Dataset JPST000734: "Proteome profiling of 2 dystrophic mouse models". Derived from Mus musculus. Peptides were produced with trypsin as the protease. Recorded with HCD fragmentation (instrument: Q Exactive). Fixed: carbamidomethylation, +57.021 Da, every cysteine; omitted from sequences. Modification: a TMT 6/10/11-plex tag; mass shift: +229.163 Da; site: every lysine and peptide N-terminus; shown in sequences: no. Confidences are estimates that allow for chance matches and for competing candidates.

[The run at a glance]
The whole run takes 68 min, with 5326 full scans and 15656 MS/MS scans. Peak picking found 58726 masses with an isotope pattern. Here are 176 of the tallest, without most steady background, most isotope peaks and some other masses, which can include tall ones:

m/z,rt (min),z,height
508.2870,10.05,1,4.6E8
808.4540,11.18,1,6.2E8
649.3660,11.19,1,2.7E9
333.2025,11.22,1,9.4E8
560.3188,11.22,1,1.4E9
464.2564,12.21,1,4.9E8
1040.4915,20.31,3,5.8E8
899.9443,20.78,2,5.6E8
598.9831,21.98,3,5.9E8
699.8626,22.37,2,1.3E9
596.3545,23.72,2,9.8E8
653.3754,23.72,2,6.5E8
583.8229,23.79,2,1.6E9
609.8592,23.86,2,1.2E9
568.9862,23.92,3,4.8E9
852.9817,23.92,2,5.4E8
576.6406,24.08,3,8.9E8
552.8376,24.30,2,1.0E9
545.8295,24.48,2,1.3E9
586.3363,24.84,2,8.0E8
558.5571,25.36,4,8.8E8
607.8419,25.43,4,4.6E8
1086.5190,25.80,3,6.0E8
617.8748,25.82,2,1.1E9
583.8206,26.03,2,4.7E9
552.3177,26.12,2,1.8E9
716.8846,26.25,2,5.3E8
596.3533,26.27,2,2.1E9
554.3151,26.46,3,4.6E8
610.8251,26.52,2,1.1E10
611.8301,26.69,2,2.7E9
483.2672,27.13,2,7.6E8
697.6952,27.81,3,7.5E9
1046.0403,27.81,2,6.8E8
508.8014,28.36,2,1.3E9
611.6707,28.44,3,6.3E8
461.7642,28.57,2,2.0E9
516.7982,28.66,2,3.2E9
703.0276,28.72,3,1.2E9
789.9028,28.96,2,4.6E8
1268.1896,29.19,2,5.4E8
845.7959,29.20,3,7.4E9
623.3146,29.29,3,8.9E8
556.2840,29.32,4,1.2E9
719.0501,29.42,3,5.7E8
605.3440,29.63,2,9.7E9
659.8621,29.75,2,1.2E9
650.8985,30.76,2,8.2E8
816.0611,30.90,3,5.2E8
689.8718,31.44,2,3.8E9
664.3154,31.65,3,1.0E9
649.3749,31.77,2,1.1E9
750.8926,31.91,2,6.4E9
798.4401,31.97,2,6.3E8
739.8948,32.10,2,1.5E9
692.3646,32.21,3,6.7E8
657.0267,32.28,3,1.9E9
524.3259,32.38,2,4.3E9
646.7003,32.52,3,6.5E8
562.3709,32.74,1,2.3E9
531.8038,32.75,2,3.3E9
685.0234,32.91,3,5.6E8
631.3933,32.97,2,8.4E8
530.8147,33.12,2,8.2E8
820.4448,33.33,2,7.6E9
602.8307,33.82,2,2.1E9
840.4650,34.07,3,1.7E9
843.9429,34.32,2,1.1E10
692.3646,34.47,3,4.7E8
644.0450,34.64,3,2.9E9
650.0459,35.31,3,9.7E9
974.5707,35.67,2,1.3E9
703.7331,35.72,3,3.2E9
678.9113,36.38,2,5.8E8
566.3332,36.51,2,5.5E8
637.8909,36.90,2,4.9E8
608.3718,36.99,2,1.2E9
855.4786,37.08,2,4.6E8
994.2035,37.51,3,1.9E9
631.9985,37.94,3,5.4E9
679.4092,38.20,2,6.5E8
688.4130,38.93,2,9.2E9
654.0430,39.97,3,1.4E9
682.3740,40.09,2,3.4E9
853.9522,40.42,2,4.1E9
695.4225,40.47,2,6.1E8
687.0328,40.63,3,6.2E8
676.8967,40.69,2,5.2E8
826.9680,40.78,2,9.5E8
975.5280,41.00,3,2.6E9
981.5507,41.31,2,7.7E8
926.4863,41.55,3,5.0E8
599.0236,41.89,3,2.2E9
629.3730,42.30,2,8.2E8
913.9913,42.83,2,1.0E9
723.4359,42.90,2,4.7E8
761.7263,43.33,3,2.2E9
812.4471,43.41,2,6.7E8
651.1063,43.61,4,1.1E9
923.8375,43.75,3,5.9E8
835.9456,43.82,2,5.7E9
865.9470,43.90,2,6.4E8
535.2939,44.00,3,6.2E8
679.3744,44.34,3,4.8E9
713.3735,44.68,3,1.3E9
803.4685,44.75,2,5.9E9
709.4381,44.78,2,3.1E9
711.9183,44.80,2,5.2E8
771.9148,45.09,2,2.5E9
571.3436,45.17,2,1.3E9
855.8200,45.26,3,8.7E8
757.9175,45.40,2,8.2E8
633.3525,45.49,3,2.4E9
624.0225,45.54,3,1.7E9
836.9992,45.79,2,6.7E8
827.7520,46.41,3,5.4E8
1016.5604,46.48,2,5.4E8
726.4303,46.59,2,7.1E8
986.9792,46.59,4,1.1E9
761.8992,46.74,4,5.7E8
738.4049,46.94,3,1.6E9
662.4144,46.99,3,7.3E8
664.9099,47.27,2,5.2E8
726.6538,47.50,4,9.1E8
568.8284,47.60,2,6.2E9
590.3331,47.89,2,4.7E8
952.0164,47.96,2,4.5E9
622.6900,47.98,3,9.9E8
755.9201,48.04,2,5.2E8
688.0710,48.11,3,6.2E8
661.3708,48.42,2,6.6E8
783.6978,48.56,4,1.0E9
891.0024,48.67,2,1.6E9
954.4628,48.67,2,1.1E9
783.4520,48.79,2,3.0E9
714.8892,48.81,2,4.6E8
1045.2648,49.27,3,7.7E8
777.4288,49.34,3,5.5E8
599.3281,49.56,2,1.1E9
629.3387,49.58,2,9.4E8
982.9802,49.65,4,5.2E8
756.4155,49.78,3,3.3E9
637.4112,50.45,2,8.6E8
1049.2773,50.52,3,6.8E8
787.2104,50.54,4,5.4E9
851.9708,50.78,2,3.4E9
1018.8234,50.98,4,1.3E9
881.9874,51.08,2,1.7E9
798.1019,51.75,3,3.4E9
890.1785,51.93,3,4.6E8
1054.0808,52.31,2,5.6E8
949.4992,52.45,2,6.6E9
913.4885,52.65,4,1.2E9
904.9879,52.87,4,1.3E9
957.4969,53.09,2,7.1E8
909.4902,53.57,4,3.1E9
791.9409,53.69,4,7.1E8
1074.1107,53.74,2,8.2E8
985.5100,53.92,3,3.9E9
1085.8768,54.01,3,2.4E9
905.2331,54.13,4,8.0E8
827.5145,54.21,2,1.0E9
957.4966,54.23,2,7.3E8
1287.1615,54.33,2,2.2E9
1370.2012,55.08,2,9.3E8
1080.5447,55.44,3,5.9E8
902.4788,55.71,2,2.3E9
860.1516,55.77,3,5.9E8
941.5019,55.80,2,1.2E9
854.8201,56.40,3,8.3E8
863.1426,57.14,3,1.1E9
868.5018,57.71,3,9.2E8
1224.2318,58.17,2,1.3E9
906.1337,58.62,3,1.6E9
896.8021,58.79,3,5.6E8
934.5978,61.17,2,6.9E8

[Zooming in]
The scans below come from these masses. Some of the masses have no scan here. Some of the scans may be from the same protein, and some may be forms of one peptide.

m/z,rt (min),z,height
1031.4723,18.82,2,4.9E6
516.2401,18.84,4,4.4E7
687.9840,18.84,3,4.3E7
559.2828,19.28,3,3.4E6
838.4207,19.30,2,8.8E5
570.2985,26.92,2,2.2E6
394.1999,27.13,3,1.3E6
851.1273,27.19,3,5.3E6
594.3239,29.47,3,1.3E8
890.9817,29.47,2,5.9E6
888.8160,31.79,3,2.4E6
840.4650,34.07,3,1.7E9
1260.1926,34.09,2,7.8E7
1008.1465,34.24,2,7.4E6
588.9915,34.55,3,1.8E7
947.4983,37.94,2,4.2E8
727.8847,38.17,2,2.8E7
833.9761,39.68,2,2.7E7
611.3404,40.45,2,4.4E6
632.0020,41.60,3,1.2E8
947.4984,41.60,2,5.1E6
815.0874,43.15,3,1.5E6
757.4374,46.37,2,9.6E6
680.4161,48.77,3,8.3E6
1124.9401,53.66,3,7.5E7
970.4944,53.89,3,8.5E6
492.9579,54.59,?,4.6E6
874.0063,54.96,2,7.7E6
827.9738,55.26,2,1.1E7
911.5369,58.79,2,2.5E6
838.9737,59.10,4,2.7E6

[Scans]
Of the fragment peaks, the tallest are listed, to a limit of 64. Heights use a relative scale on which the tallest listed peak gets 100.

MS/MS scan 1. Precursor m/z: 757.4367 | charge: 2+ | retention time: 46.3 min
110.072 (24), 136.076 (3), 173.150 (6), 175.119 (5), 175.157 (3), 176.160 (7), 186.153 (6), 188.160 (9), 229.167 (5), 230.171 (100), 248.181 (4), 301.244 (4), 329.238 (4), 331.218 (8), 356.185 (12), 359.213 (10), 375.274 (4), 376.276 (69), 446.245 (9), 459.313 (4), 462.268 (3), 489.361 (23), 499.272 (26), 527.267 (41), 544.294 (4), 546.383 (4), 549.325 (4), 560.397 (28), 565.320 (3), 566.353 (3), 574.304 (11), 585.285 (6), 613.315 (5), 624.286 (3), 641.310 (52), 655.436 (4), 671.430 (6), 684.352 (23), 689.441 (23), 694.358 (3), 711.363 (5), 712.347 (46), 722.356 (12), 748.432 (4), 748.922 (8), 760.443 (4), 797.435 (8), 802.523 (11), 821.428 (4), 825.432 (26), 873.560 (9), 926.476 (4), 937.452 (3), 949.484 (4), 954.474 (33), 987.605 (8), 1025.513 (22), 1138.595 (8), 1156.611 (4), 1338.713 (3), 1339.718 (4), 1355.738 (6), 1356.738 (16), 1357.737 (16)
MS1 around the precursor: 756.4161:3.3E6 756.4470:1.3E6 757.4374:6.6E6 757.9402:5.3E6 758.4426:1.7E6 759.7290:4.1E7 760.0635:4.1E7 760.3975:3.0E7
Best candidate: N(-17.03)AENAIEALK [70%]
Source protein: Sarcoplasmic/endoplasmic reticulum calcium ATPase 1 (Atp2a1, Q8R429) (or a close relative), if the peptide is right
Labelled peaks: 230.171: whole tag, 376.276: y1, 641.310: b4, 712.347: b5, 527.267: b3, 954.474: b7, 560.397: y3, 499.272: a3, 825.432: b6, 489.361: y2, 684.352: a5, 689.441: y4, 1025.513: b8, 802.523: y5, 873.560: y6, 797.435: a6, 748.922: prec-NH3^2, 1138.595: b9, 987.605: y7, 671.430: y4-H2O, 613.315: a4, 926.476: a7, 748.432: prec-H2O^2, 937.452: b7-NH3, 624.286: b4-NH3

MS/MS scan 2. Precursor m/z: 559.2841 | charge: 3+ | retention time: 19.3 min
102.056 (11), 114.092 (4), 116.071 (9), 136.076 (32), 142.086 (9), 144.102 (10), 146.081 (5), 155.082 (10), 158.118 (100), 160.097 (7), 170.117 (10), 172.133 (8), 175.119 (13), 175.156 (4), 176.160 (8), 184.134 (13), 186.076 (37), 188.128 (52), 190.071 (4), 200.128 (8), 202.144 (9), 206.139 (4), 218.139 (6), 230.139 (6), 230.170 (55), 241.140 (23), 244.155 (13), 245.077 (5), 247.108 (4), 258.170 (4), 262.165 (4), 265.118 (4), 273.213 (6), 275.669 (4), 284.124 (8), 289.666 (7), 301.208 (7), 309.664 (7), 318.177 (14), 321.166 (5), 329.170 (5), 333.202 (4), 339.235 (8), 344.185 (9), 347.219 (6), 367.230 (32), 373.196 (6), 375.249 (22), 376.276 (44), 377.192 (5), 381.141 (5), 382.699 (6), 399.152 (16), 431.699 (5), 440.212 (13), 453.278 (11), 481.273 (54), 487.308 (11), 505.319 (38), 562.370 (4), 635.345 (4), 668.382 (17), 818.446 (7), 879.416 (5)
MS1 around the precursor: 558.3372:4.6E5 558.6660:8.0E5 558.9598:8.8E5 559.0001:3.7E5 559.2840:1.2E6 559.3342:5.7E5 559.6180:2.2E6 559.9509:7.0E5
Best candidate: HNPGEDEYEK [99%]
Source protein: Phosphatidylinositol-4-phosphate 3-kinase catalytic subunit type 2 beta (Pik3c2b, E9QAN8)
Labelled peaks: 230.170: whole tag, 481.273: b2, 376.276: y1, 505.319: y2, 367.230: b1, 136.076: immonium Y, 241.140: b2^2, 668.382: y3, 399.152: PGED internal, 318.177: b4^2, 440.212: b6^2, 244.155: y2-H2O^2, 102.056: immonium E, 453.278: a2, 487.308: y2-H2O, 284.124: PGE internal, 339.235: a1, 309.664: b4-NH3^2, 289.666: b3^2, 382.699: b5^2, 879.416: b6, 431.699: b6-NH3^2, 635.345: b4

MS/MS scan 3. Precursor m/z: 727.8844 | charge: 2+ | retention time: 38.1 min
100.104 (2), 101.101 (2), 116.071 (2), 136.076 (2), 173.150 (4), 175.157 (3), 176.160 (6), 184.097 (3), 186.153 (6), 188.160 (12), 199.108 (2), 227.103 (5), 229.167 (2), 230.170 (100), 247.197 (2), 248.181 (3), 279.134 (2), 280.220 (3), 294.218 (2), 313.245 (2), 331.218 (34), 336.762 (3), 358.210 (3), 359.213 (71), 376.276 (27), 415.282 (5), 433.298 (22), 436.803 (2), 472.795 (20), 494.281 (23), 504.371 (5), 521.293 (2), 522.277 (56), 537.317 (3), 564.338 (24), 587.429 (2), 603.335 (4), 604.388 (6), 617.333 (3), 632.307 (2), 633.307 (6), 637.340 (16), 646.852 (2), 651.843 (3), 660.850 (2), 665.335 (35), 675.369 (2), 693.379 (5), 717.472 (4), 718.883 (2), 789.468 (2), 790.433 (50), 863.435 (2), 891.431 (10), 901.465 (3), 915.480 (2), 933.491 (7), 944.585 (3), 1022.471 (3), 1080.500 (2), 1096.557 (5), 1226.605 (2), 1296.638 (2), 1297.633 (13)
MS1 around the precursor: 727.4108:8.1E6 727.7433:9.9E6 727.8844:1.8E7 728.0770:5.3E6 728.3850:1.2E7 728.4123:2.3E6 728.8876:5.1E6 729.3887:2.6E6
Best candidate: EYE(+14.02)PEMGK [90%]
Source protein: Sarcoplasmic/endoplasmic reticulum calcium ATPase 1 (Atp2a1, Q8R429) (or a close relative)
Labelled peaks: 230.170: whole tag, 359.213: b1, 522.277: b2, 790.433: y5, 665.335: b3, 331.218: a1, 376.276: y1, 564.338: y3, 494.281: a2, 433.298: y2, 637.340: a3, 891.431: b5, 933.491: y6, 1096.557: y7, 227.103: PE internal, 693.379: y4, 1022.471: b6, 863.435: a5, 199.108: PE-CO internal, 718.883: prec-H2O^2, 136.076: immonium Y, 675.369: y4-H2O, 915.480: y6-H2O

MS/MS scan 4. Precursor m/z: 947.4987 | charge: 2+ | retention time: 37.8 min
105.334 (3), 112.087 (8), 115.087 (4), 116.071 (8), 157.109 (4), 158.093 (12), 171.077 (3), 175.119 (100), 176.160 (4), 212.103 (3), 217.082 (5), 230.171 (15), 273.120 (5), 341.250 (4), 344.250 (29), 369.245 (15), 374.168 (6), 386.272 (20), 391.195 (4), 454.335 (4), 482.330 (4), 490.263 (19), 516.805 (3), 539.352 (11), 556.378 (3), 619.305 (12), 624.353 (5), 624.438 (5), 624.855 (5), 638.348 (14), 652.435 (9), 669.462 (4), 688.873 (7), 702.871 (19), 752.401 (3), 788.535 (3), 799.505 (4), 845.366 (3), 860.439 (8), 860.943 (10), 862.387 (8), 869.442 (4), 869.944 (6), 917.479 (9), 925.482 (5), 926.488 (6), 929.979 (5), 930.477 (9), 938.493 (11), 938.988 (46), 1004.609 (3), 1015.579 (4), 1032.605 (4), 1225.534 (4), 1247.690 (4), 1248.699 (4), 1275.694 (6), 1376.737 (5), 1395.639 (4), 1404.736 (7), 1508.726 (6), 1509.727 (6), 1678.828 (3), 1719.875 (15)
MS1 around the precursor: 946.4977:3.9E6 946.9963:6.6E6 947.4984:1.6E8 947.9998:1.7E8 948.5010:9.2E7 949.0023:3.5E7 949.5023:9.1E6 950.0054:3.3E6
Best candidate: RIGIFSENEEVTDR [99%]
Source protein: Sarcoplasmic/endoplasmic reticulum calcium ATPase 1 (Atp2a1, Q8R429)
Labelled peaks: 175.119: y1, 938.988: prec-NH3^2, 386.272: b1, 490.263: y4, 702.871: b10^2, 1719.875: b13, 230.171: whole tag, 638.348: b9^2, 158.093: y1-NH3, 619.305: y5, 938.493: prec-H2O^2, 539.352: b3-NH3, 860.943: b13^2+i, 652.435: b4-NH3, 860.439: b13^2, 862.387: y7, 112.087: immonium R-NH3, 1404.736: b10, 1275.694: b9, 1509.727: y13+i, 374.168: y3-NH3, 1508.726: y13, 273.120: y2-NH3, 217.082: SE internal, 1376.737: a10, 1395.639: y12, 1032.605: b7, 391.195: y3, 482.330: b2-NH3, 1248.699: a9+i, 669.462: b4, 1247.690: a9, 799.505: b5-NH3, 1225.534: y10, 157.109: y1-H2O, 1015.579: b7-NH3, 845.366: y7-NH3, 752.401: b11^2, 556.378: b3, 1004.609: a7, 516.805: b7^2

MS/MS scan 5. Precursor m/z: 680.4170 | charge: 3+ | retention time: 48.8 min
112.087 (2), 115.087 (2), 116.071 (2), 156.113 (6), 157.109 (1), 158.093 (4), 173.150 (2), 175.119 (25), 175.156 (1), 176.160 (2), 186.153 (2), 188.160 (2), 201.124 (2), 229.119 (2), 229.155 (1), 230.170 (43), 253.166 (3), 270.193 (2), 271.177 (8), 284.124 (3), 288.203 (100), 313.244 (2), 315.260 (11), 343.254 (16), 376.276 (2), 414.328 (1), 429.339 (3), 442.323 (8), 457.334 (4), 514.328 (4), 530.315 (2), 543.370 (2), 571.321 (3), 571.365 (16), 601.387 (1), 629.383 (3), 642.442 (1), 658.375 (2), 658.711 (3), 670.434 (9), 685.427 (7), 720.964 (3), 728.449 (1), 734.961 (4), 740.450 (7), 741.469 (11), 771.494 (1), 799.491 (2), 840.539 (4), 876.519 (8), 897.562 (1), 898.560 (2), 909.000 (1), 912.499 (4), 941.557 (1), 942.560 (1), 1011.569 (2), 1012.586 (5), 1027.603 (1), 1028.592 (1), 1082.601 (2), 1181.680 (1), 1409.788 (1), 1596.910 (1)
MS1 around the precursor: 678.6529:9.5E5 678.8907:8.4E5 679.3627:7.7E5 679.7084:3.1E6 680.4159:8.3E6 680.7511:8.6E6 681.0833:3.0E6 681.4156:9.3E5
Best candidate: IVEVAVGDKVPADIR [70%] / IVEVAVGDKVPADLR [25%]
Source protein: Sarcoplasmic/endoplasmic reticulum calcium ATPase 1 (Atp2a1, Q8R429) (or a close relative)
Labelled peaks for the leading candidate: 288.203: y2, 230.170: whole tag, 175.119: y1, 571.365: b3, 343.254: b1, 741.469: b5, 315.260: a1, 670.434: b4, 442.323: b2, 271.177: y2-NH3, 876.519: b13^2, 685.427: b9^2, 1012.586: b8, 158.093: y1-NH3, 734.961: b10^2, 840.539: b6, 514.328: y7^2, 457.334: KV internal, 284.124: PAD internal, 571.321: y5, 429.339: KV-CO internal, 629.383: VGDK internal, 229.119: VE internal, 543.370: a3, 270.193: y2-H2O, 530.315: GDK internal, 201.124: VE-CO internal, 112.087: immonium R-NH3, 1181.680: y9-H2O, 642.442: a4, 414.328: a2, 157.109: y1-H2O, 897.562: b7

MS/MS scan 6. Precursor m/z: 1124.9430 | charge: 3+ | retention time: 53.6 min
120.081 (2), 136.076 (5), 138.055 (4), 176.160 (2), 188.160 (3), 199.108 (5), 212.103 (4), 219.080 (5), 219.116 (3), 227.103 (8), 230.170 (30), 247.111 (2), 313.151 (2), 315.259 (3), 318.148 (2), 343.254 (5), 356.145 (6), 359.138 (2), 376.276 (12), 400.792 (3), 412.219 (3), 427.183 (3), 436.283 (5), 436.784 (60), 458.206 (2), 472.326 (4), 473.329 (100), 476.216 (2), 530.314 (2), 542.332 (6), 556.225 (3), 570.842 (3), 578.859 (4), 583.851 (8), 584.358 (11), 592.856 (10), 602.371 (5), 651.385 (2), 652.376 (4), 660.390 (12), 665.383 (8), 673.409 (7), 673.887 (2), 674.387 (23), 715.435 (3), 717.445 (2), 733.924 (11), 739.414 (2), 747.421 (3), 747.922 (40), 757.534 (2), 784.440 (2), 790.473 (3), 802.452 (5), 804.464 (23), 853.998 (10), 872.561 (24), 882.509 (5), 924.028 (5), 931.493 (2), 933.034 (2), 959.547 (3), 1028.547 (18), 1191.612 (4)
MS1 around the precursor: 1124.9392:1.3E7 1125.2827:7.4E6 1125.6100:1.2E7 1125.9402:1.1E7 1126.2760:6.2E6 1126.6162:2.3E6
Best candidate: LGKDPNTYFIVGTAM(+15.99)VYPEEAEPK [99%]
Source protein: DNA damage-binding protein 1 (Ddb1, Q3U1J4)
Labelled peaks: 473.329: y2, 436.784: b4^2, 747.922: b9^2, 230.170: whole tag, 872.561: b4, 674.387: b8^2, 804.464: b10^2, 1028.547: y7, 376.276: y1, 584.358: y3-H2O, 853.998: b11^2, 592.856: b7^2, 227.103: PE internal, 583.851: b7-H2O^2, 665.383: b8-H2O^2, 673.409: y4, 356.145: PEE internal, 542.332: b6^2, 924.028: b13-H2O^2, 199.108: PE-CO internal, 602.371: y3, 802.452: y5, 136.076: immonium Y, 343.254: b1, 219.080: AM(+15.99) internal, 882.509: b12^2, 212.103: PN internal, 1191.612: y8, 219.116: M(+15.99)V-CO internal, 427.183: PEEA internal, 959.547: b14-H2O^2, 315.259: a1, 556.225: PEEAE internal, 318.148: AM(+15.99)V internal, 757.534: b3, 120.081: immonium F, 739.414: b9-NH3^2, 530.314: GKD internal, 933.034: b13^2, 931.493: y6, 247.111: M(+15.99)V internal, 476.216: PNTY internal, 313.151: PNT internal, 784.440: y5-H2O

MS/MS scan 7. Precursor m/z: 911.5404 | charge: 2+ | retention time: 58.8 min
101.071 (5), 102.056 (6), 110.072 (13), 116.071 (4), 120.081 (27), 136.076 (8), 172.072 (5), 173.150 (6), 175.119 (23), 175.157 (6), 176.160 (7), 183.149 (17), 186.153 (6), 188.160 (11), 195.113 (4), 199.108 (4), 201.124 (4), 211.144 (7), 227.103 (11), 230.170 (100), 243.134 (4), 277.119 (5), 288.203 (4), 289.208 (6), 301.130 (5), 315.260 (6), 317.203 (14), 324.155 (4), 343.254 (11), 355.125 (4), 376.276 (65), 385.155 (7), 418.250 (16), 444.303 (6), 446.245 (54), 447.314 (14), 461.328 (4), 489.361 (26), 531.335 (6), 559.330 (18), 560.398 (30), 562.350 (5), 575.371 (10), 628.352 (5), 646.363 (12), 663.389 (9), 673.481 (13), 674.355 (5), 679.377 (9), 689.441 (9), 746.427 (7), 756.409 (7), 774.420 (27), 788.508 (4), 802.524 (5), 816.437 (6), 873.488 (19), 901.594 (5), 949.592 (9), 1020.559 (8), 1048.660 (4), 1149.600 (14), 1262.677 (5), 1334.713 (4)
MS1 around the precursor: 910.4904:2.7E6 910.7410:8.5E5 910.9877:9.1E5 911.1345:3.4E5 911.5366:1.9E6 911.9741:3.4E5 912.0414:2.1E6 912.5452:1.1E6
Best candidate: SEISQVFEIALK [99%]
Source protein: Double-stranded RNA-binding protein Staufen homolog 1 (Stau1, Q9Z108)
Labelled peaks: 230.170: whole tag, 376.276: y1, 446.245: b2, 560.398: y3, 774.420: b5, 120.081: immonium F, 489.361: y2, 873.488: b6, 559.330: b3, 418.250: a2, 317.203: b1, 1149.600: b8, 673.481: y4, 646.363: b4, 949.592: y6, 1020.559: b7, 746.427: a5, 756.409: b5-H2O, 289.208: a1, 531.335: a3, 102.056: immonium E, 277.119: FE internal, 101.071: immonium Q, 628.352: b4-H2O, 1262.677: b9, 802.524: y5, 201.124: IS internal, 243.134: EI internal, 1048.660: y7

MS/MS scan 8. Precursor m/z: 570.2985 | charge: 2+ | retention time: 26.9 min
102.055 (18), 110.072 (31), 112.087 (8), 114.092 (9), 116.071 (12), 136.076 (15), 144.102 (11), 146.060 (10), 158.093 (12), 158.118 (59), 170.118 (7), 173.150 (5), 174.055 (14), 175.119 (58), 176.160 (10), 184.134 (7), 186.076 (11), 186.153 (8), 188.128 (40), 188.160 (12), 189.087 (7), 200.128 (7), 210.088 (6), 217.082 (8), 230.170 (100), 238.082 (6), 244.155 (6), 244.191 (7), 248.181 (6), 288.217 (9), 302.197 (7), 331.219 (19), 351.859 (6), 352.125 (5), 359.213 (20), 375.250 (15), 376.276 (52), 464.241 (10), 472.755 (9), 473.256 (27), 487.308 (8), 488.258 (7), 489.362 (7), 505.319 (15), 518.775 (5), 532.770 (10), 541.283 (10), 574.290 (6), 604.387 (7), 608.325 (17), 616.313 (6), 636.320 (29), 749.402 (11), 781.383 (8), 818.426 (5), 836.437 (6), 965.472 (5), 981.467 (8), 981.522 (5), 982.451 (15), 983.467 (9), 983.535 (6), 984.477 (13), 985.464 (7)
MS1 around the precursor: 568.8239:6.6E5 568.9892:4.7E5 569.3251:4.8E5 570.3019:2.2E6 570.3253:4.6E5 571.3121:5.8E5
Best candidate: ENYLSER [98%]
Source protein: Trafficking kinesin-binding protein 1 (Trak1, Q6PD31)
Labelled peaks: 230.170: whole tag, 175.119: y1, 636.320: b3, 473.256: b2, 359.213: b1, 331.219: a1, 102.055: immonium E, 608.325: a3, 136.076: immonium Y, 158.093: y1-NH3, 749.402: b4, 112.087: immonium R-NH3, 781.383: y6, 836.437: b5, 818.426: b5-H2O, 965.472: b6

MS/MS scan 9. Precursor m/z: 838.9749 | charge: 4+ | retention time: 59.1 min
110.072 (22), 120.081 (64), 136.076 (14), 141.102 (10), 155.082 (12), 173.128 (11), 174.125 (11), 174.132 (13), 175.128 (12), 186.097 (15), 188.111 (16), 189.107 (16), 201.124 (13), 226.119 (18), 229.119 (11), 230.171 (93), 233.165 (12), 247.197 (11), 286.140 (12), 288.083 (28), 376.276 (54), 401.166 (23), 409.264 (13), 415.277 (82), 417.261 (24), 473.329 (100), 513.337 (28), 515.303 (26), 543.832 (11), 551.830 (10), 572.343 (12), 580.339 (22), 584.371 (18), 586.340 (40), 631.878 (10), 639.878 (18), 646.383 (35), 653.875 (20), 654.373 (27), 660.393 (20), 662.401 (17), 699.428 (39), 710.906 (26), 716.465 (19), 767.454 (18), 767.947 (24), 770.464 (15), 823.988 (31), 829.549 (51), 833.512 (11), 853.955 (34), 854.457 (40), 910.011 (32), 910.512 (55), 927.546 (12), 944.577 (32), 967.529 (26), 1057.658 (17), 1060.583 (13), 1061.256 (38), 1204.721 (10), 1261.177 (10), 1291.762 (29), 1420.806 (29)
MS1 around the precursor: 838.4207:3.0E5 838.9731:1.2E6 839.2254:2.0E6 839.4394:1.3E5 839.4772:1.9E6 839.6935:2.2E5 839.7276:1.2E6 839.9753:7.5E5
Best candidate: KTEP(+15.99)ATGFIDGDLIESFLDISRPK [40%]
Source protein: DNA damage-binding protein 1 (Ddb1, Q3U1J4), if the peptide is right
Labelled peaks: 473.329: y2, 230.171: whole tag, 415.277: y5^2, 120.081: immonium F, 910.512: y14^2+i, 376.276: y1, 829.549: y5, 854.457: b12^2+i, 699.428: y4-NH3, 646.383: y9^2, 853.955: b12^2, 944.577: y6, 910.011: y14^2, 823.988: y12^2, 1291.762: y9, 1420.806: y10, 288.083: DGD internal, 654.373: b8^2+i, 710.906: y10^2, 967.529: y15^2, 401.166: IDGD internal, 580.339: b7^2, 653.875: b8^2, 716.465: y4, 767.454: y11^2, 1057.658: y7, 201.124: IS internal, 409.264: b3^2, 927.546: y6-NH3, 286.140: P(+15.99)AT internal, 173.128: IS-CO internal, 229.119: ID internal, 1204.721: y8, 551.830: b6^2

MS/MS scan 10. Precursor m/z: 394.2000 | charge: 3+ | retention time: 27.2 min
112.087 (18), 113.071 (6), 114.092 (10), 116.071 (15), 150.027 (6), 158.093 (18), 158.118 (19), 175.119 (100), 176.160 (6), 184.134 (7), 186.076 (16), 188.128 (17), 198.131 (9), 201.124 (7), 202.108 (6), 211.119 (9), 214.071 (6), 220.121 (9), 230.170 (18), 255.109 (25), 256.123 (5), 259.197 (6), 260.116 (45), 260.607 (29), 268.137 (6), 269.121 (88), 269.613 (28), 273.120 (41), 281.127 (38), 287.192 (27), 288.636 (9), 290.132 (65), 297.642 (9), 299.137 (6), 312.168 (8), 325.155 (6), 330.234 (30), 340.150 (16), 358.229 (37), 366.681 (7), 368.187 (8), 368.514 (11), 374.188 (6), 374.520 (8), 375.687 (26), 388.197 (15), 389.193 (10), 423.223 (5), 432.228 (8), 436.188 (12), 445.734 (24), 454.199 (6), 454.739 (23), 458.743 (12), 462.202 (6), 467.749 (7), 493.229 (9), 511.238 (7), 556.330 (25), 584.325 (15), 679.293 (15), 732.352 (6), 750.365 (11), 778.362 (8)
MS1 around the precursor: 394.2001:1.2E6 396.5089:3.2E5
Best candidate: unassigned

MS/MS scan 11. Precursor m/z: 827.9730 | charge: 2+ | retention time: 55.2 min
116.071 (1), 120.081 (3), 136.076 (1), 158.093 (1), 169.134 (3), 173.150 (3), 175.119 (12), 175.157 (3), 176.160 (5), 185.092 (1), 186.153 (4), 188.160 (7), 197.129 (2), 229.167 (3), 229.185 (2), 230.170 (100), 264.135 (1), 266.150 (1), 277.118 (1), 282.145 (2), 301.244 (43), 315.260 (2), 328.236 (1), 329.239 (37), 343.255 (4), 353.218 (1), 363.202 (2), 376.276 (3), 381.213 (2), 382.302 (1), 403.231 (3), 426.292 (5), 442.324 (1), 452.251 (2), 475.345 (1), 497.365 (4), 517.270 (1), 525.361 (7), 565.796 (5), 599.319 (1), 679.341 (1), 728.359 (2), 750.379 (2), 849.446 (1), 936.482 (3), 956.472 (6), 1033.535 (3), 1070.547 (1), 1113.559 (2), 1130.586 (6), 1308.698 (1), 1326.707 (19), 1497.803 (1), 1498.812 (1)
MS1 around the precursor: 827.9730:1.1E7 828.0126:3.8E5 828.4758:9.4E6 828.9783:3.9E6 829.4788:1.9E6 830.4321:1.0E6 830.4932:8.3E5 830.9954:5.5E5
Best candidate: VPVPPSVAFELDR [99%]
Source protein: Rho guanine nucleotide exchange factor 1 (Arhgef1, Q61210)
Labelled peaks: 230.170: whole tag, 301.244: a1, 329.239: b1, 1326.707: y12, 175.119: y1, 525.361: b3, 1130.586: y10, 426.292: b2, 565.796: y10^2, 497.365: a3, 169.134: PV-CO internal, 1033.535: y9, 403.231: y3, 936.482: y8, 120.081: immonium F, 381.213: VPPS internal, 452.251: PPSVA internal, 750.379: y6, 282.145: PPS internal, 197.129: PV internal, 1113.559: y10-NH3, 264.135: PPS-H2O internal, 185.092: PS internal, 158.093: y1-NH3, 599.319: PPSVAF internal, 277.118: FE internal, 849.446: y7, 679.341: y5, 517.270: y9^2, 1308.698: y12-H2O

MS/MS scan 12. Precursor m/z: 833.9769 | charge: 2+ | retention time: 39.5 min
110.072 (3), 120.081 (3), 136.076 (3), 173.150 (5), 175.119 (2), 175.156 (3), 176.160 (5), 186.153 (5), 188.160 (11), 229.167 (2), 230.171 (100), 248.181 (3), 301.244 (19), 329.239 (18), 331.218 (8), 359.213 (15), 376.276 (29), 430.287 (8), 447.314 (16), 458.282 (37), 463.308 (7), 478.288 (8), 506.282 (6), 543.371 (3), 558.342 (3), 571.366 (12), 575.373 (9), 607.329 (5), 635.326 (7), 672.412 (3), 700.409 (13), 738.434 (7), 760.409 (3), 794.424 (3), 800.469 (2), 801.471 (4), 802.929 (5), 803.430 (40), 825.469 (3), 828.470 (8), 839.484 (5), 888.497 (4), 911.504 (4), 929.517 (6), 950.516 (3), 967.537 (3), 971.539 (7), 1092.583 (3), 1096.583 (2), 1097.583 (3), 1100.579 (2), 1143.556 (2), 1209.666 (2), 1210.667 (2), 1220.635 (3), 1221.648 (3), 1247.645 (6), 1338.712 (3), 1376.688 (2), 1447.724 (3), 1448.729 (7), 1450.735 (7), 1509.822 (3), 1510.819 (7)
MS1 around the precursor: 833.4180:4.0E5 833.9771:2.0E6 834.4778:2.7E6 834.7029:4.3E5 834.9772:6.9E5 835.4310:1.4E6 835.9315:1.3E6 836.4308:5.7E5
Best candidate: VELEQTYQAK [99%]
Source protein: Lamin-B2 (Lmnb2, P21619)
Labelled peaks: 230.171: whole tag, 458.282: b2, 376.276: y1, 301.244: a1, 329.239: b1, 447.314: y2, 700.409: b4, 571.366: b3, 575.373: y3, 828.470: b5, 430.287: a2, 738.434: y4, 929.517: b6, 839.484: y5, 911.504: b6-H2O, 1221.648: b8+i, 967.537: y6, 136.076: immonium Y, 558.342: y3-NH3, 1220.635: b8, 825.469: prec-NH3^2, 543.371: a3, 950.516: y6-NH3, 672.412: a4, 1092.583: b7, 1097.583: y7+i, 1338.712: y9, 1210.667: y8+i, 1209.666: y8, 1096.583: y7, 800.469: a5

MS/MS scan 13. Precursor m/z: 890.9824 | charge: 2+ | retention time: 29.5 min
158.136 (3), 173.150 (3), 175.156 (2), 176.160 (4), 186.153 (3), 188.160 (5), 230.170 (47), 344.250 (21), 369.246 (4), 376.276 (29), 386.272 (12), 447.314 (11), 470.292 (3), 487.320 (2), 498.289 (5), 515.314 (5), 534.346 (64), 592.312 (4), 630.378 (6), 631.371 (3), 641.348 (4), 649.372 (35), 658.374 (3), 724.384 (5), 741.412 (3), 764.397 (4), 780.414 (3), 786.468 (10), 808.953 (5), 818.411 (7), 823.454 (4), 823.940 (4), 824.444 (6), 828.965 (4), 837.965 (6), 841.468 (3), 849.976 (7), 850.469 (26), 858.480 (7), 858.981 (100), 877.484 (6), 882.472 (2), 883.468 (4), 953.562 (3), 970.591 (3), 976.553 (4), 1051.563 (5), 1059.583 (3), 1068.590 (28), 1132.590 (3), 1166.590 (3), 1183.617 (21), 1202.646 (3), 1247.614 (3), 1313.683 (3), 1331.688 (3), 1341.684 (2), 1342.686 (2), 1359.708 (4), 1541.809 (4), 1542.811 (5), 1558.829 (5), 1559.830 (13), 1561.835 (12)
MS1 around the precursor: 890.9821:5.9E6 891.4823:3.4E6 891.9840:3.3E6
Best candidate: REE(+14.02)M(+15.99)VLDDSAK [90%]
Source protein: Sarcoplasmic/endoplasmic reticulum calcium ATPase 1 (Atp2a1, Q8R429)
Labelled peaks: 858.981: prec-CH4SO^2, 534.346: y3, 230.170: whole tag, 649.372: y4, 376.276: y1, 1068.590: b7-CH4SO, 1183.617: b8-CH4SO, 386.272: b1, 447.314: y2, 630.378: a3, 877.484: y6, 498.289: b2-NH3, 515.314: b2, 641.348: b3-NH3, 764.397: y5, 976.553: y7, 658.374: b3, 953.562: b6-CH4SO, 741.412: b4-CH4SO, 1059.583: y8-CH4SO, 1202.646: y9-CH4SO, 1331.688: y10-CH4SO, 1247.614: b8, 1132.590: b7, 1342.686: b10-CH4SO+i, 487.320: a2, 882.472: prec-NH3^2, 1341.684: b10-CH4SO

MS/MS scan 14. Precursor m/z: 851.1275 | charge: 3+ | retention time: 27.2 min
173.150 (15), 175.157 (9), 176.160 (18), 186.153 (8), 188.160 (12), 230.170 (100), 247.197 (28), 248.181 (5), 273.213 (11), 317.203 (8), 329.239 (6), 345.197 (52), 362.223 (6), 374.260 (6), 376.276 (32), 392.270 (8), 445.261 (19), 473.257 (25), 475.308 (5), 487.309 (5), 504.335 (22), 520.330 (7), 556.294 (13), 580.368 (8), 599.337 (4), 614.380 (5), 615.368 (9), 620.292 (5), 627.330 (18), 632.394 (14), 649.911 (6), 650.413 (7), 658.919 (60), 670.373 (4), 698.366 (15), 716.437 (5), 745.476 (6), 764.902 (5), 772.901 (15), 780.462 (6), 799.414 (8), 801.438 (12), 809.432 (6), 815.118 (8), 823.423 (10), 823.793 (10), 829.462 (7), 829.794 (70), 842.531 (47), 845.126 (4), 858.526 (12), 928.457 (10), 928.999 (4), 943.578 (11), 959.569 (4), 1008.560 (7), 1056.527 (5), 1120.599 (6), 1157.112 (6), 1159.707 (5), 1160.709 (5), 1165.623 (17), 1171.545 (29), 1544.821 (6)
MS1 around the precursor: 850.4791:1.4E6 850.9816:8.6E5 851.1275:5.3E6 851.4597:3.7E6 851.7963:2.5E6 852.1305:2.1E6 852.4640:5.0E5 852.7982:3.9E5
Best candidate: DQM(+15.99)AATEQDKTP(+15.99)LQQK [70%]
Source protein: Sarcoplasmic/endoplasmic reticulum calcium ATPase 1 (Atp2a1, Q8R429), if the peptide is right
Labelled peaks: 230.170: whole tag, 829.794: prec-CH4SO^3, 658.919: y7^2, 345.197: b1, 376.276: y1, 1171.545: b9-CH4SO, 473.257: b2, 504.335: y2, 445.261: a2, 627.330: b4-CH4SO, 698.366: b5-CH4SO, 632.394: y3, 556.294: b3-CH4SO, 858.526: y5, 928.457: b7-CH4SO, 615.368: y3-NH3, 799.414: b6-CH4SO, 317.203: a1, 650.413: y7-H2O^2+i, 649.911: y7-H2O^2, 780.462: y9^2, 745.476: y4, 716.437: y8^2, 487.309: y2-NH3, 614.380: y3-H2O, 620.292: b3, 845.126: prec-H2O^3, 959.569: y6

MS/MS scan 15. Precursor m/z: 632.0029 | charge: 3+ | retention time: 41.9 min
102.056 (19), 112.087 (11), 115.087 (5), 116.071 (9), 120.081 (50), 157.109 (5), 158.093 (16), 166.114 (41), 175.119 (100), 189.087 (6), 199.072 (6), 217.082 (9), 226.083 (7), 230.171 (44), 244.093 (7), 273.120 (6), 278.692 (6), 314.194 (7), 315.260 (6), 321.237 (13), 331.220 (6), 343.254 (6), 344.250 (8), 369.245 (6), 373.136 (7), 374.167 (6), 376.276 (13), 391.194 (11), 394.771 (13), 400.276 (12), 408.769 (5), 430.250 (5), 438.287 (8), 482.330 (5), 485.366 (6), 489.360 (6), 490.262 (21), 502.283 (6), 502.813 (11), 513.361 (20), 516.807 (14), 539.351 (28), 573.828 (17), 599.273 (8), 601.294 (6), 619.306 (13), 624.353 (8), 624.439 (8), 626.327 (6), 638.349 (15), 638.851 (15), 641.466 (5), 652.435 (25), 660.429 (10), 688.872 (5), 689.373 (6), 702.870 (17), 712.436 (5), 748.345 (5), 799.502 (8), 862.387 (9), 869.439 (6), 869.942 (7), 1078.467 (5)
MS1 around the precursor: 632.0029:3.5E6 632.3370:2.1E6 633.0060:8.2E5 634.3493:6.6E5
Same neutral mass as scan 4, at another charge, but 4 min later. The peaks in common include scan 4's b7^2, b9^2, b10^2, y1, y3, y4, y5 and y7.
Best candidate: RIGIFSENEEVTDR [99%]
Source protein: Sarcoplasmic/endoplasmic reticulum calcium ATPase 1 (Atp2a1, Q8R429)
Labelled peaks: 175.119: y1, 120.081: immonium F, 230.171: whole tag, 539.351: b3-NH3, 652.435: b4-NH3, 490.262: y4, 102.056: immonium E, 702.870: b10^2, 573.828: b8^2, 158.093: y1-NH3, 638.851: b9^2+i, 638.349: b9^2, 516.807: b7^2, 619.306: y5, 391.194: y3, 112.087: immonium R-NH3, 217.082: SE internal, 862.387: y7, 799.502: b5-NH3, 226.083: EN-H2O internal, 244.093: EN internal, 373.136: ENE internal, 278.692: b3^2, 273.120: y2-NH3, 626.327: prec-NH3^3, 601.294: y5-H2O, 199.072: SE-H2O internal, 189.087: SE-CO internal, 374.167: y3-NH3, 1078.467: y9, 157.109: y1-H2O, 408.769: b5^2, 748.345: y6, 482.330: b2-NH3

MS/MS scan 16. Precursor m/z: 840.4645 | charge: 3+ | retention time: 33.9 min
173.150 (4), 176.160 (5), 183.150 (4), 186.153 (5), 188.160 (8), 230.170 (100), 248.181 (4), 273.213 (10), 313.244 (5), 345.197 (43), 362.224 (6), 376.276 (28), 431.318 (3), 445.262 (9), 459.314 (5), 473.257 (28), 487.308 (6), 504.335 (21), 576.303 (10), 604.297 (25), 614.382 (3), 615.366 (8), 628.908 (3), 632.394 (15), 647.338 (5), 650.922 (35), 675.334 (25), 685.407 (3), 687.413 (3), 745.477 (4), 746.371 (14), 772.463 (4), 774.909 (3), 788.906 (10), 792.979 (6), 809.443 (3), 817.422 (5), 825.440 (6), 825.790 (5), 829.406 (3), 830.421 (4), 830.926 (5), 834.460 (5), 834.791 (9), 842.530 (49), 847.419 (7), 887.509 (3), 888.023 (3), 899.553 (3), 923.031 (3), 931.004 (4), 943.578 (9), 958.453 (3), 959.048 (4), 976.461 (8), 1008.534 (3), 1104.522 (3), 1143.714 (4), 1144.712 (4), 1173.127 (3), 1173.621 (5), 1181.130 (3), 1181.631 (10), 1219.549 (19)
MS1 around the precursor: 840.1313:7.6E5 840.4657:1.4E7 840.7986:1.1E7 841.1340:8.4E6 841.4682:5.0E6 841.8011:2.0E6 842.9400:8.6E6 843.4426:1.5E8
Best candidate: DQMAATEQDKTPLQQK [99%]
Source protein: Sarcoplasmic/endoplasmic reticulum calcium ATPase 1 (Atp2a1, Q8R429)
Labelled peaks: 230.170: whole tag, 842.530: y5, 345.197: b1, 650.922: y7^2, 376.276: y1, 473.257: b2, 604.297: b3, 675.334: b4, 504.335: y2, 1219.549: b9, 632.394: y3, 746.371: b5, 576.303: a3, 788.906: b10^2, 943.578: y6, 834.791: prec-NH3^3, 445.262: a2, 976.461: b7, 615.366: y3-NH3, 847.419: b6, 487.308: y2-NH3, 647.338: a4, 459.314: KT internal, 834.460: prec-H2O^3, 830.926: b11-H2O^2+i, 772.463: y9^2, 830.421: b11-H2O^2, 745.477: y4, 1104.522: b8, 923.031: y12^2, 614.382: y3-H2O, 829.406: b6-H2O, 958.453: b7-H2O, 1008.534: b14^2, 887.509: y11^2, 431.318: KT-CO internal

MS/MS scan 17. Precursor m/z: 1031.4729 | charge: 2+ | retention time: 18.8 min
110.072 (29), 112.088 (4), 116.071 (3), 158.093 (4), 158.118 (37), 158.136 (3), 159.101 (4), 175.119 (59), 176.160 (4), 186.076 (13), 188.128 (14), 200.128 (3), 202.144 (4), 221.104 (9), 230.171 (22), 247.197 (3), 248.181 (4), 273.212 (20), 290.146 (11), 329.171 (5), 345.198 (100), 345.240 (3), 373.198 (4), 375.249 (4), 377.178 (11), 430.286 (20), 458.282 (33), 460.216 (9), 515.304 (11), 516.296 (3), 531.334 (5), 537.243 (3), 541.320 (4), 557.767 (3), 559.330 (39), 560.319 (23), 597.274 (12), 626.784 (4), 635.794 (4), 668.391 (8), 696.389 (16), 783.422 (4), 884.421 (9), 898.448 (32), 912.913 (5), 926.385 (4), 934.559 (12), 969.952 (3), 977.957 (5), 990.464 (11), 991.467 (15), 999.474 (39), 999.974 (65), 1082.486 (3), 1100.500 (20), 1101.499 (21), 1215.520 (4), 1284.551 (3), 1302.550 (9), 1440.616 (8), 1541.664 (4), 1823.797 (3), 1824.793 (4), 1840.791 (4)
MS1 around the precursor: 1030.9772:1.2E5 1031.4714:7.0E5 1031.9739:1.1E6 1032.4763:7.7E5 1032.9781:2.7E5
Best candidate: DLTHSDSESSLHM(+15.99)SDR [99%]
Source protein: Stromal interaction molecule 1 (Stim1, P70302)
Labelled peaks: 345.198: b1, 999.974: prec-CH4SO^2+i, 175.119: y1, 999.474: prec-CH4SO^2, 559.330: b3, 458.282: b2, 898.448: b6, 110.072: immonium H, 230.171: whole tag, 1101.499: y10-CH4SO+i, 430.286: a2, 1100.500: y10-CH4SO, 696.389: b4, 597.274: y5-CH4SO, 290.146: y2, 377.178: y3, 884.421: y8-CH4SO, 1302.550: y12-CH4SO, 460.216: y4-CH4SO, 668.391: a4, 531.334: a3, 158.093: y1-NH3, 1215.520: y11-CH4SO, 112.088: immonium R-NH3, 783.422: b5, 635.794: b10-H2O^2, 541.320: b3-H2O, 557.767: b8^2

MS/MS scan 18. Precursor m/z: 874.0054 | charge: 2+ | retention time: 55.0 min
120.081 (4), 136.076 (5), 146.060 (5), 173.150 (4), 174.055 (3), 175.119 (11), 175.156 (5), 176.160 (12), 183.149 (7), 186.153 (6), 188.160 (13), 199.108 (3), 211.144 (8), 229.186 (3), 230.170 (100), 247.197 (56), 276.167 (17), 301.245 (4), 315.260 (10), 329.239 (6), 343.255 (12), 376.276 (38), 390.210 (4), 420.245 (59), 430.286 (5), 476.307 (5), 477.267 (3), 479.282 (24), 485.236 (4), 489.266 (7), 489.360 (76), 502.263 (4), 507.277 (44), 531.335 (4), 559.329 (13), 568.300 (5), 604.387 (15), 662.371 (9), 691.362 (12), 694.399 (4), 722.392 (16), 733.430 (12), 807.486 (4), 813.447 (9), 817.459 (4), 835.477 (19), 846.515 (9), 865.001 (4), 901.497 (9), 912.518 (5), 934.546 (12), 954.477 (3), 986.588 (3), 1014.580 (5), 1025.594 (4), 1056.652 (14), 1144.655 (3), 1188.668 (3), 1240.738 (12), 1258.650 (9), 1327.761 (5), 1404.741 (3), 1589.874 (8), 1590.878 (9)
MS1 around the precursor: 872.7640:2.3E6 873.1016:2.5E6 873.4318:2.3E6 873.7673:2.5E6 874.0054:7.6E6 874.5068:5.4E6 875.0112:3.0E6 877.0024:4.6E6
Best candidate: W(+3.99)SPSPLIEDLK [90%]
Source protein: Acyl-Coenzyme A dehydrogenase family, member 12 (Acad12, D3Z7X0)
Labelled peaks: 230.170: whole tag, 489.360: y2, 420.245: b1, 507.277: b2, 376.276: y1, 479.282: a2, 604.387: y3, 1056.652: y7, 691.362: b4, 1240.738: y9, 733.430: y4, 846.515: y5, 901.497: b6, 1258.650: b9, 211.144: PL internal, 183.149: PL-CO internal, 489.266: b2-H2O, 1014.580: b7, 568.300: PLIED internal, 1327.761: y10, 865.001: prec-H2O^2, 986.588: a7

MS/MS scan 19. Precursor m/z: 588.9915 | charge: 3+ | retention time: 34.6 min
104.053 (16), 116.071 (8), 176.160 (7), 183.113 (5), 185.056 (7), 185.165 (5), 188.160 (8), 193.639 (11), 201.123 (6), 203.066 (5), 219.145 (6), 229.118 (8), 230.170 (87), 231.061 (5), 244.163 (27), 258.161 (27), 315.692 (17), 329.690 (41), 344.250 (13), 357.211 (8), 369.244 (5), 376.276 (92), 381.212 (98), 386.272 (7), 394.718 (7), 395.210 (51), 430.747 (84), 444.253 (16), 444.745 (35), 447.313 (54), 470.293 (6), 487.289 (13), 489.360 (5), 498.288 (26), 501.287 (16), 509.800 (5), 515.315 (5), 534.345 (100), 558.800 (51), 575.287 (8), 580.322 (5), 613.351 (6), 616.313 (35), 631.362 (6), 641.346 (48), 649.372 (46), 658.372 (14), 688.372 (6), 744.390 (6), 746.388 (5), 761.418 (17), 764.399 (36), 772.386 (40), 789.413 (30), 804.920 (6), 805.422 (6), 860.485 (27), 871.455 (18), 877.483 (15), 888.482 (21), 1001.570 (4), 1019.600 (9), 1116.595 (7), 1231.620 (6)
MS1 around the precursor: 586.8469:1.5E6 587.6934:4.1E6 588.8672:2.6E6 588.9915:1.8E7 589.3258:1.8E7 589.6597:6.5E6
Against scan 13, this peptide measures about 16.00 Da lighter. Shared peaks include scan 13's b2, b3, y1, y2, y3, y4, y5 and y6. Shifted by that mass: scan 13's b7 to 1116.595, b8 to 1231.620.
Best candidate: REE(+14.02)MVLDDSAK [90%]
Source protein: Sarcoplasmic/endoplasmic reticulum calcium ATPase 1 (Atp2a1, Q8R429)
Labelled peaks: 534.345: y3, 376.276: y1, 230.170: whole tag, 447.313: y2, 395.210: b4^2, 558.800: b7^2, 641.346: b3-NH3, 649.372: y4, 329.690: b3^2, 772.386: b4-NH3, 764.399: y5, 444.745: b5^2, 616.313: b8^2, 789.413: b4, 258.161: b2^2, 860.485: a5, 498.288: b2-NH3, 888.482: b5, 871.455: b5-NH3, 761.418: a4, 104.053: immonium M, 501.287: b6^2, 877.483: y6, 658.372: b3, 193.639: b1^2, 229.118: LD internal, 386.272: b1, 185.056: DS-H2O internal, 1116.595: b7, 631.362: y4-H2O, 201.123: LD-CO internal, 1231.620: b8, 203.066: DS internal, 746.388: y5-H2O, 231.061: DD internal, 515.315: b2, 1001.570: b6

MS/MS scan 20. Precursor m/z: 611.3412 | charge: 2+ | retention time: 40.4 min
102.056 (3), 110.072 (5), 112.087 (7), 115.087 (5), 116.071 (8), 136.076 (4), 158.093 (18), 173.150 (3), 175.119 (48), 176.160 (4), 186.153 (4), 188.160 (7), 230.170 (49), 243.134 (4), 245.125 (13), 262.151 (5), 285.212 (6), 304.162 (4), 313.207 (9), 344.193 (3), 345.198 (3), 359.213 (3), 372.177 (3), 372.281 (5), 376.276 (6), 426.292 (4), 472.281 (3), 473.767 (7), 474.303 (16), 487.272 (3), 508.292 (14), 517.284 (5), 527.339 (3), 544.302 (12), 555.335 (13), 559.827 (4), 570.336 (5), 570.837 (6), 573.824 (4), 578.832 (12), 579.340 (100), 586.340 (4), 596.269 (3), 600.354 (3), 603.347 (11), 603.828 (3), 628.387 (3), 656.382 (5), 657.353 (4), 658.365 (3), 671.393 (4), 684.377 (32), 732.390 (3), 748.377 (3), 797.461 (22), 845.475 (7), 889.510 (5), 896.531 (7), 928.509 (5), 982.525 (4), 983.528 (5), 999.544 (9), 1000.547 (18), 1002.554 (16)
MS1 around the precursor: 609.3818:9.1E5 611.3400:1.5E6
Best candidate: M(+15.99)LEELVSR [99%]
Source protein: TBC1 domain family member 22A (Tbc1d22a, Q8R5A6)
Labelled peaks: 579.340: prec-CH4SO^2, 230.170: whole tag, 175.119: y1, 684.377: b4-CH4SO, 797.461: b5-CH4SO, 158.093: y1-NH3, 474.303: y4, 245.125: y2-NH3, 555.335: b3-CH4SO, 603.347: y5, 112.087: immonium R-NH3, 896.531: b6-CH4SO, 845.475: y7, 262.151: y2, 426.292: b2-CH4SO, 732.390: y6, 372.177: LEE internal, 748.377: b4, 102.056: immonium E, 344.193: y3-NH3, 472.281: b2-H2O

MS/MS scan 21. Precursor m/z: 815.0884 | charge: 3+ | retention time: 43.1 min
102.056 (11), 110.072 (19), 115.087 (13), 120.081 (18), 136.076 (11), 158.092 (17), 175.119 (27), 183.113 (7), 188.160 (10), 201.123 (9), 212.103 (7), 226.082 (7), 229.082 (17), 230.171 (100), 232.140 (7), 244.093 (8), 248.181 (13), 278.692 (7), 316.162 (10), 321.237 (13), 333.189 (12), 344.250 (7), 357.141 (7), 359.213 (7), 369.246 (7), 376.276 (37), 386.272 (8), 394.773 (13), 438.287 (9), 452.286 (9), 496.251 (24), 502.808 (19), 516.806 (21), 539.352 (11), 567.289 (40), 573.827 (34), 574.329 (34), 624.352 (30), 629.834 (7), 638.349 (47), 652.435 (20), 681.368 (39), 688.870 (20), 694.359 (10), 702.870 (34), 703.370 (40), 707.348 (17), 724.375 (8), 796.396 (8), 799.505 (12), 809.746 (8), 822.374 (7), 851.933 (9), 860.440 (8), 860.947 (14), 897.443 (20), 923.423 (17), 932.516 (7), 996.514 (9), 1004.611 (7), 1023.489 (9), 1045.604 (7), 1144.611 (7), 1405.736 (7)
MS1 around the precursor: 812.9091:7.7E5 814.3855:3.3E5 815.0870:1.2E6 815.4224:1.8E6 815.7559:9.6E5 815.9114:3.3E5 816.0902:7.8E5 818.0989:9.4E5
Relative to scan 15, this peptide measures about 549.26 Da heavier. Shared peaks include that scan's b3^2, b7^2, b8^2, b9^2, b10^2 and y1.
Best candidate: RIGIFSENEEVTDR(+0.98)AYTGR [90%]
Source protein: Sarcoplasmic/endoplasmic reticulum calcium ATPase 1 (Atp2a1, Q8R429)
Labelled peaks: 230.171: whole tag, 638.349: b9^2, 567.289: y5, 703.370: b10^2+i, 574.329: b8^2+i, 573.827: b8^2, 702.870: b10^2, 175.119: y1, 496.251: y4, 516.806: b7^2, 652.435: b4-NH3, 120.081: immonium F, 158.092: y1-NH3, 707.348: y6-NH3, 923.423: y8-NH3, 860.947: b13^2+i, 333.189: y3, 799.505: b5-NH3, 102.056: immonium E, 136.076: immonium Y, 539.352: b3-NH3, 316.162: y3-NH3, 694.359: b10-NH3^2, 201.123: VT internal, 851.933: b13-NH3^2, 452.286: b6^2, 386.272: b1, 244.093: EN internal, 860.440: b13^2, 724.375: y6, 226.082: EN-H2O internal, 183.113: VT-H2O internal, 278.692: b3^2, 822.374: y7-NH3, 629.834: b9-NH3^2, 232.140: y2

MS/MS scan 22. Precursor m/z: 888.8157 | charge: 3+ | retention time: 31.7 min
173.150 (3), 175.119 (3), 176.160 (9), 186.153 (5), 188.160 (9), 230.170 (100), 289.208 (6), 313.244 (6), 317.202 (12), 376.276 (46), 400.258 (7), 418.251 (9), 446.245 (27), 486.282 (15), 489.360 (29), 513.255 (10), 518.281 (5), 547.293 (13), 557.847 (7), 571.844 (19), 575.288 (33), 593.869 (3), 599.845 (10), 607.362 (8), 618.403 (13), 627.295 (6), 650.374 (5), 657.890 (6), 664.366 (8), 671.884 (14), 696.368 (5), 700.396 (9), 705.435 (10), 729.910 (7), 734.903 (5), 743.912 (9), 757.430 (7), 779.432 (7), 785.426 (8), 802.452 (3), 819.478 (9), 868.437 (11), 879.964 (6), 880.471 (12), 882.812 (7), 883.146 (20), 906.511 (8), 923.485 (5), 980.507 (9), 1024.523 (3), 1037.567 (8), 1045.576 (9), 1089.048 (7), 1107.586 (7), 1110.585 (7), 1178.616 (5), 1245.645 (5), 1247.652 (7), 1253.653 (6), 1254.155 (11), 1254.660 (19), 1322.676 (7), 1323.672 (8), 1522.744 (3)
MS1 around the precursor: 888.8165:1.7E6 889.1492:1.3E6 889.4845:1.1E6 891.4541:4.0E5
Best candidate: SEEPLKAEGSASNSNSELK [99%]
Source protein: Lysine-specific demethylase 3B (Kdm3b, Q6ZPY7)
Labelled peaks: 230.170: whole tag, 376.276: y1, 575.288: b3, 489.360: y2, 446.245: b2, 883.146: prec-NH3^3, 571.844: b6^2, 671.884: b8^2, 547.293: a3, 618.403: y3, 317.202: b1, 880.471: b13^2+i, 705.435: y4, 980.507: b15^2, 743.912: b10^2, 418.251: a2, 700.396: b9^2, 1045.576: y16^2, 819.478: y5, 906.511: y6, 1323.672: y11+i, 607.362: b7^2, 785.426: b5, 1107.586: y8, 1322.676: y11, 1247.652: y10-H2O, 882.812: prec-H2O^3, 757.430: a5, 779.432: b11^2, 879.964: b13^2, 289.208: a1, 923.485: b14^2, 734.903: b10-H2O^2, 1178.616: y9, 802.452: y5-NH3, 1522.744: y13

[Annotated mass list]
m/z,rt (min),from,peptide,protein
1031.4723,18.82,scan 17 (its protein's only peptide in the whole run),DLTHSDSESSLHM(+15.99)SDR,Stim1 (rests on one peptide)
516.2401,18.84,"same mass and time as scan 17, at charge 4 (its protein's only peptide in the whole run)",DLTHSDSESSLHM(+15.99)SDR,Stim1 (rests on one peptide)
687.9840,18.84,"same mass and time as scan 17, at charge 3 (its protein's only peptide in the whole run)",DLTHSDSESSLHM(+15.99)SDR,Stim1 (rests on one peptide)
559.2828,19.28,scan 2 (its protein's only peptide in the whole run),HNPGEDEYEK,Pik3c2b (rests on one peptide)
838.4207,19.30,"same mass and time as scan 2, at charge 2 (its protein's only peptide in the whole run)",HNPGEDEYEK,Pik3c2b (rests on one peptide)
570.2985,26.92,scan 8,ENYLSER,Trak1
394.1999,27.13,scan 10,unknown,-
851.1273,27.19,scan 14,DQM(+15.99)AATEQDKTP(+15.99)LQQK (uncertain),"Atp2a1, if the peptide is right"
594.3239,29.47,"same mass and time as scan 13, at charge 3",REE(+14.02)M(+15.99)VLDDSAK,Atp2a1
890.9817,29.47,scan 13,REE(+14.02)M(+15.99)VLDDSAK,Atp2a1
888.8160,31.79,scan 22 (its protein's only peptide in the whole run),SEEPLKAEGSASNSNSELK,Kdm3b (rests on one peptide)
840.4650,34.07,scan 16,DQMAATEQDKTPLQQK,Atp2a1
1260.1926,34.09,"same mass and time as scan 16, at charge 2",DQMAATEQDKTPLQQK,Atp2a1
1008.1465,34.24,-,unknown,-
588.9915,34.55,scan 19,REE(+14.02)MVLDDSAK,Atp2a1
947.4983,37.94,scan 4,RIGIFSENEEVTDR,Atp2a1
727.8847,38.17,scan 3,EYE(+14.02)PEMGK,Atp2a1 (or a close relative)
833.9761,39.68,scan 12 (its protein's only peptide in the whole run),VELEQTYQAK,Lmnb2 (rests on one peptide)
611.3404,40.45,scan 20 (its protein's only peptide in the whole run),M(+15.99)LEELVSR,Tbc1d22a (rests on one peptide)
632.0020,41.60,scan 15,RIGIFSENEEVTDR,Atp2a1
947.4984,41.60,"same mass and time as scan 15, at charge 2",RIGIFSENEEVTDR,Atp2a1
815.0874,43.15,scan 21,RIGIFSENEEVTDR(+0.98)AYTGR,Atp2a1
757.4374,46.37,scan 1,N(-17.03)AENAIEALK (uncertain),"Atp2a1 (or a close relative), if the peptide is right"
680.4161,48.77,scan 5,IVEVAVGDKVPADIR (I or L uncertain),Atp2a1 (or a close relative)
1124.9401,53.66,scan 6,LGKDPNTYFIVGTAM(+15.99)VYPEEAEPK,Ddb1
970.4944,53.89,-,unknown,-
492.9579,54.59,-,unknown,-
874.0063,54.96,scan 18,W(+3.99)SPSPLIEDLK,Acad12
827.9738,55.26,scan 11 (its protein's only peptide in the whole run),VPVPPSVAFELDR,Arhgef1 (rests on one peptide)
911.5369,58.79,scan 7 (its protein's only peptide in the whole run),SEISQVFEIALK,Stau1 (rests on one peptide)
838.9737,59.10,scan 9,KTEP(+15.99)ATGFIDGDLIESFLDISRPK (only a guess),"Ddb1, if the peptide is right"

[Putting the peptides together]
- Scans 3, 4, 5, 13, 15, 16, 19 and 21: 6 peptides of Sarcoplasmic/endoplasmic reticulum calcium ATPase 1 (Atp2a1, Q8R429). These scans cover residues 121-128, 150-164, 237-252, 573-583 and 638-656 of its 994 residues. 2 of the peptides could also come from a close relative. Scans 1 and 14 may belong here too.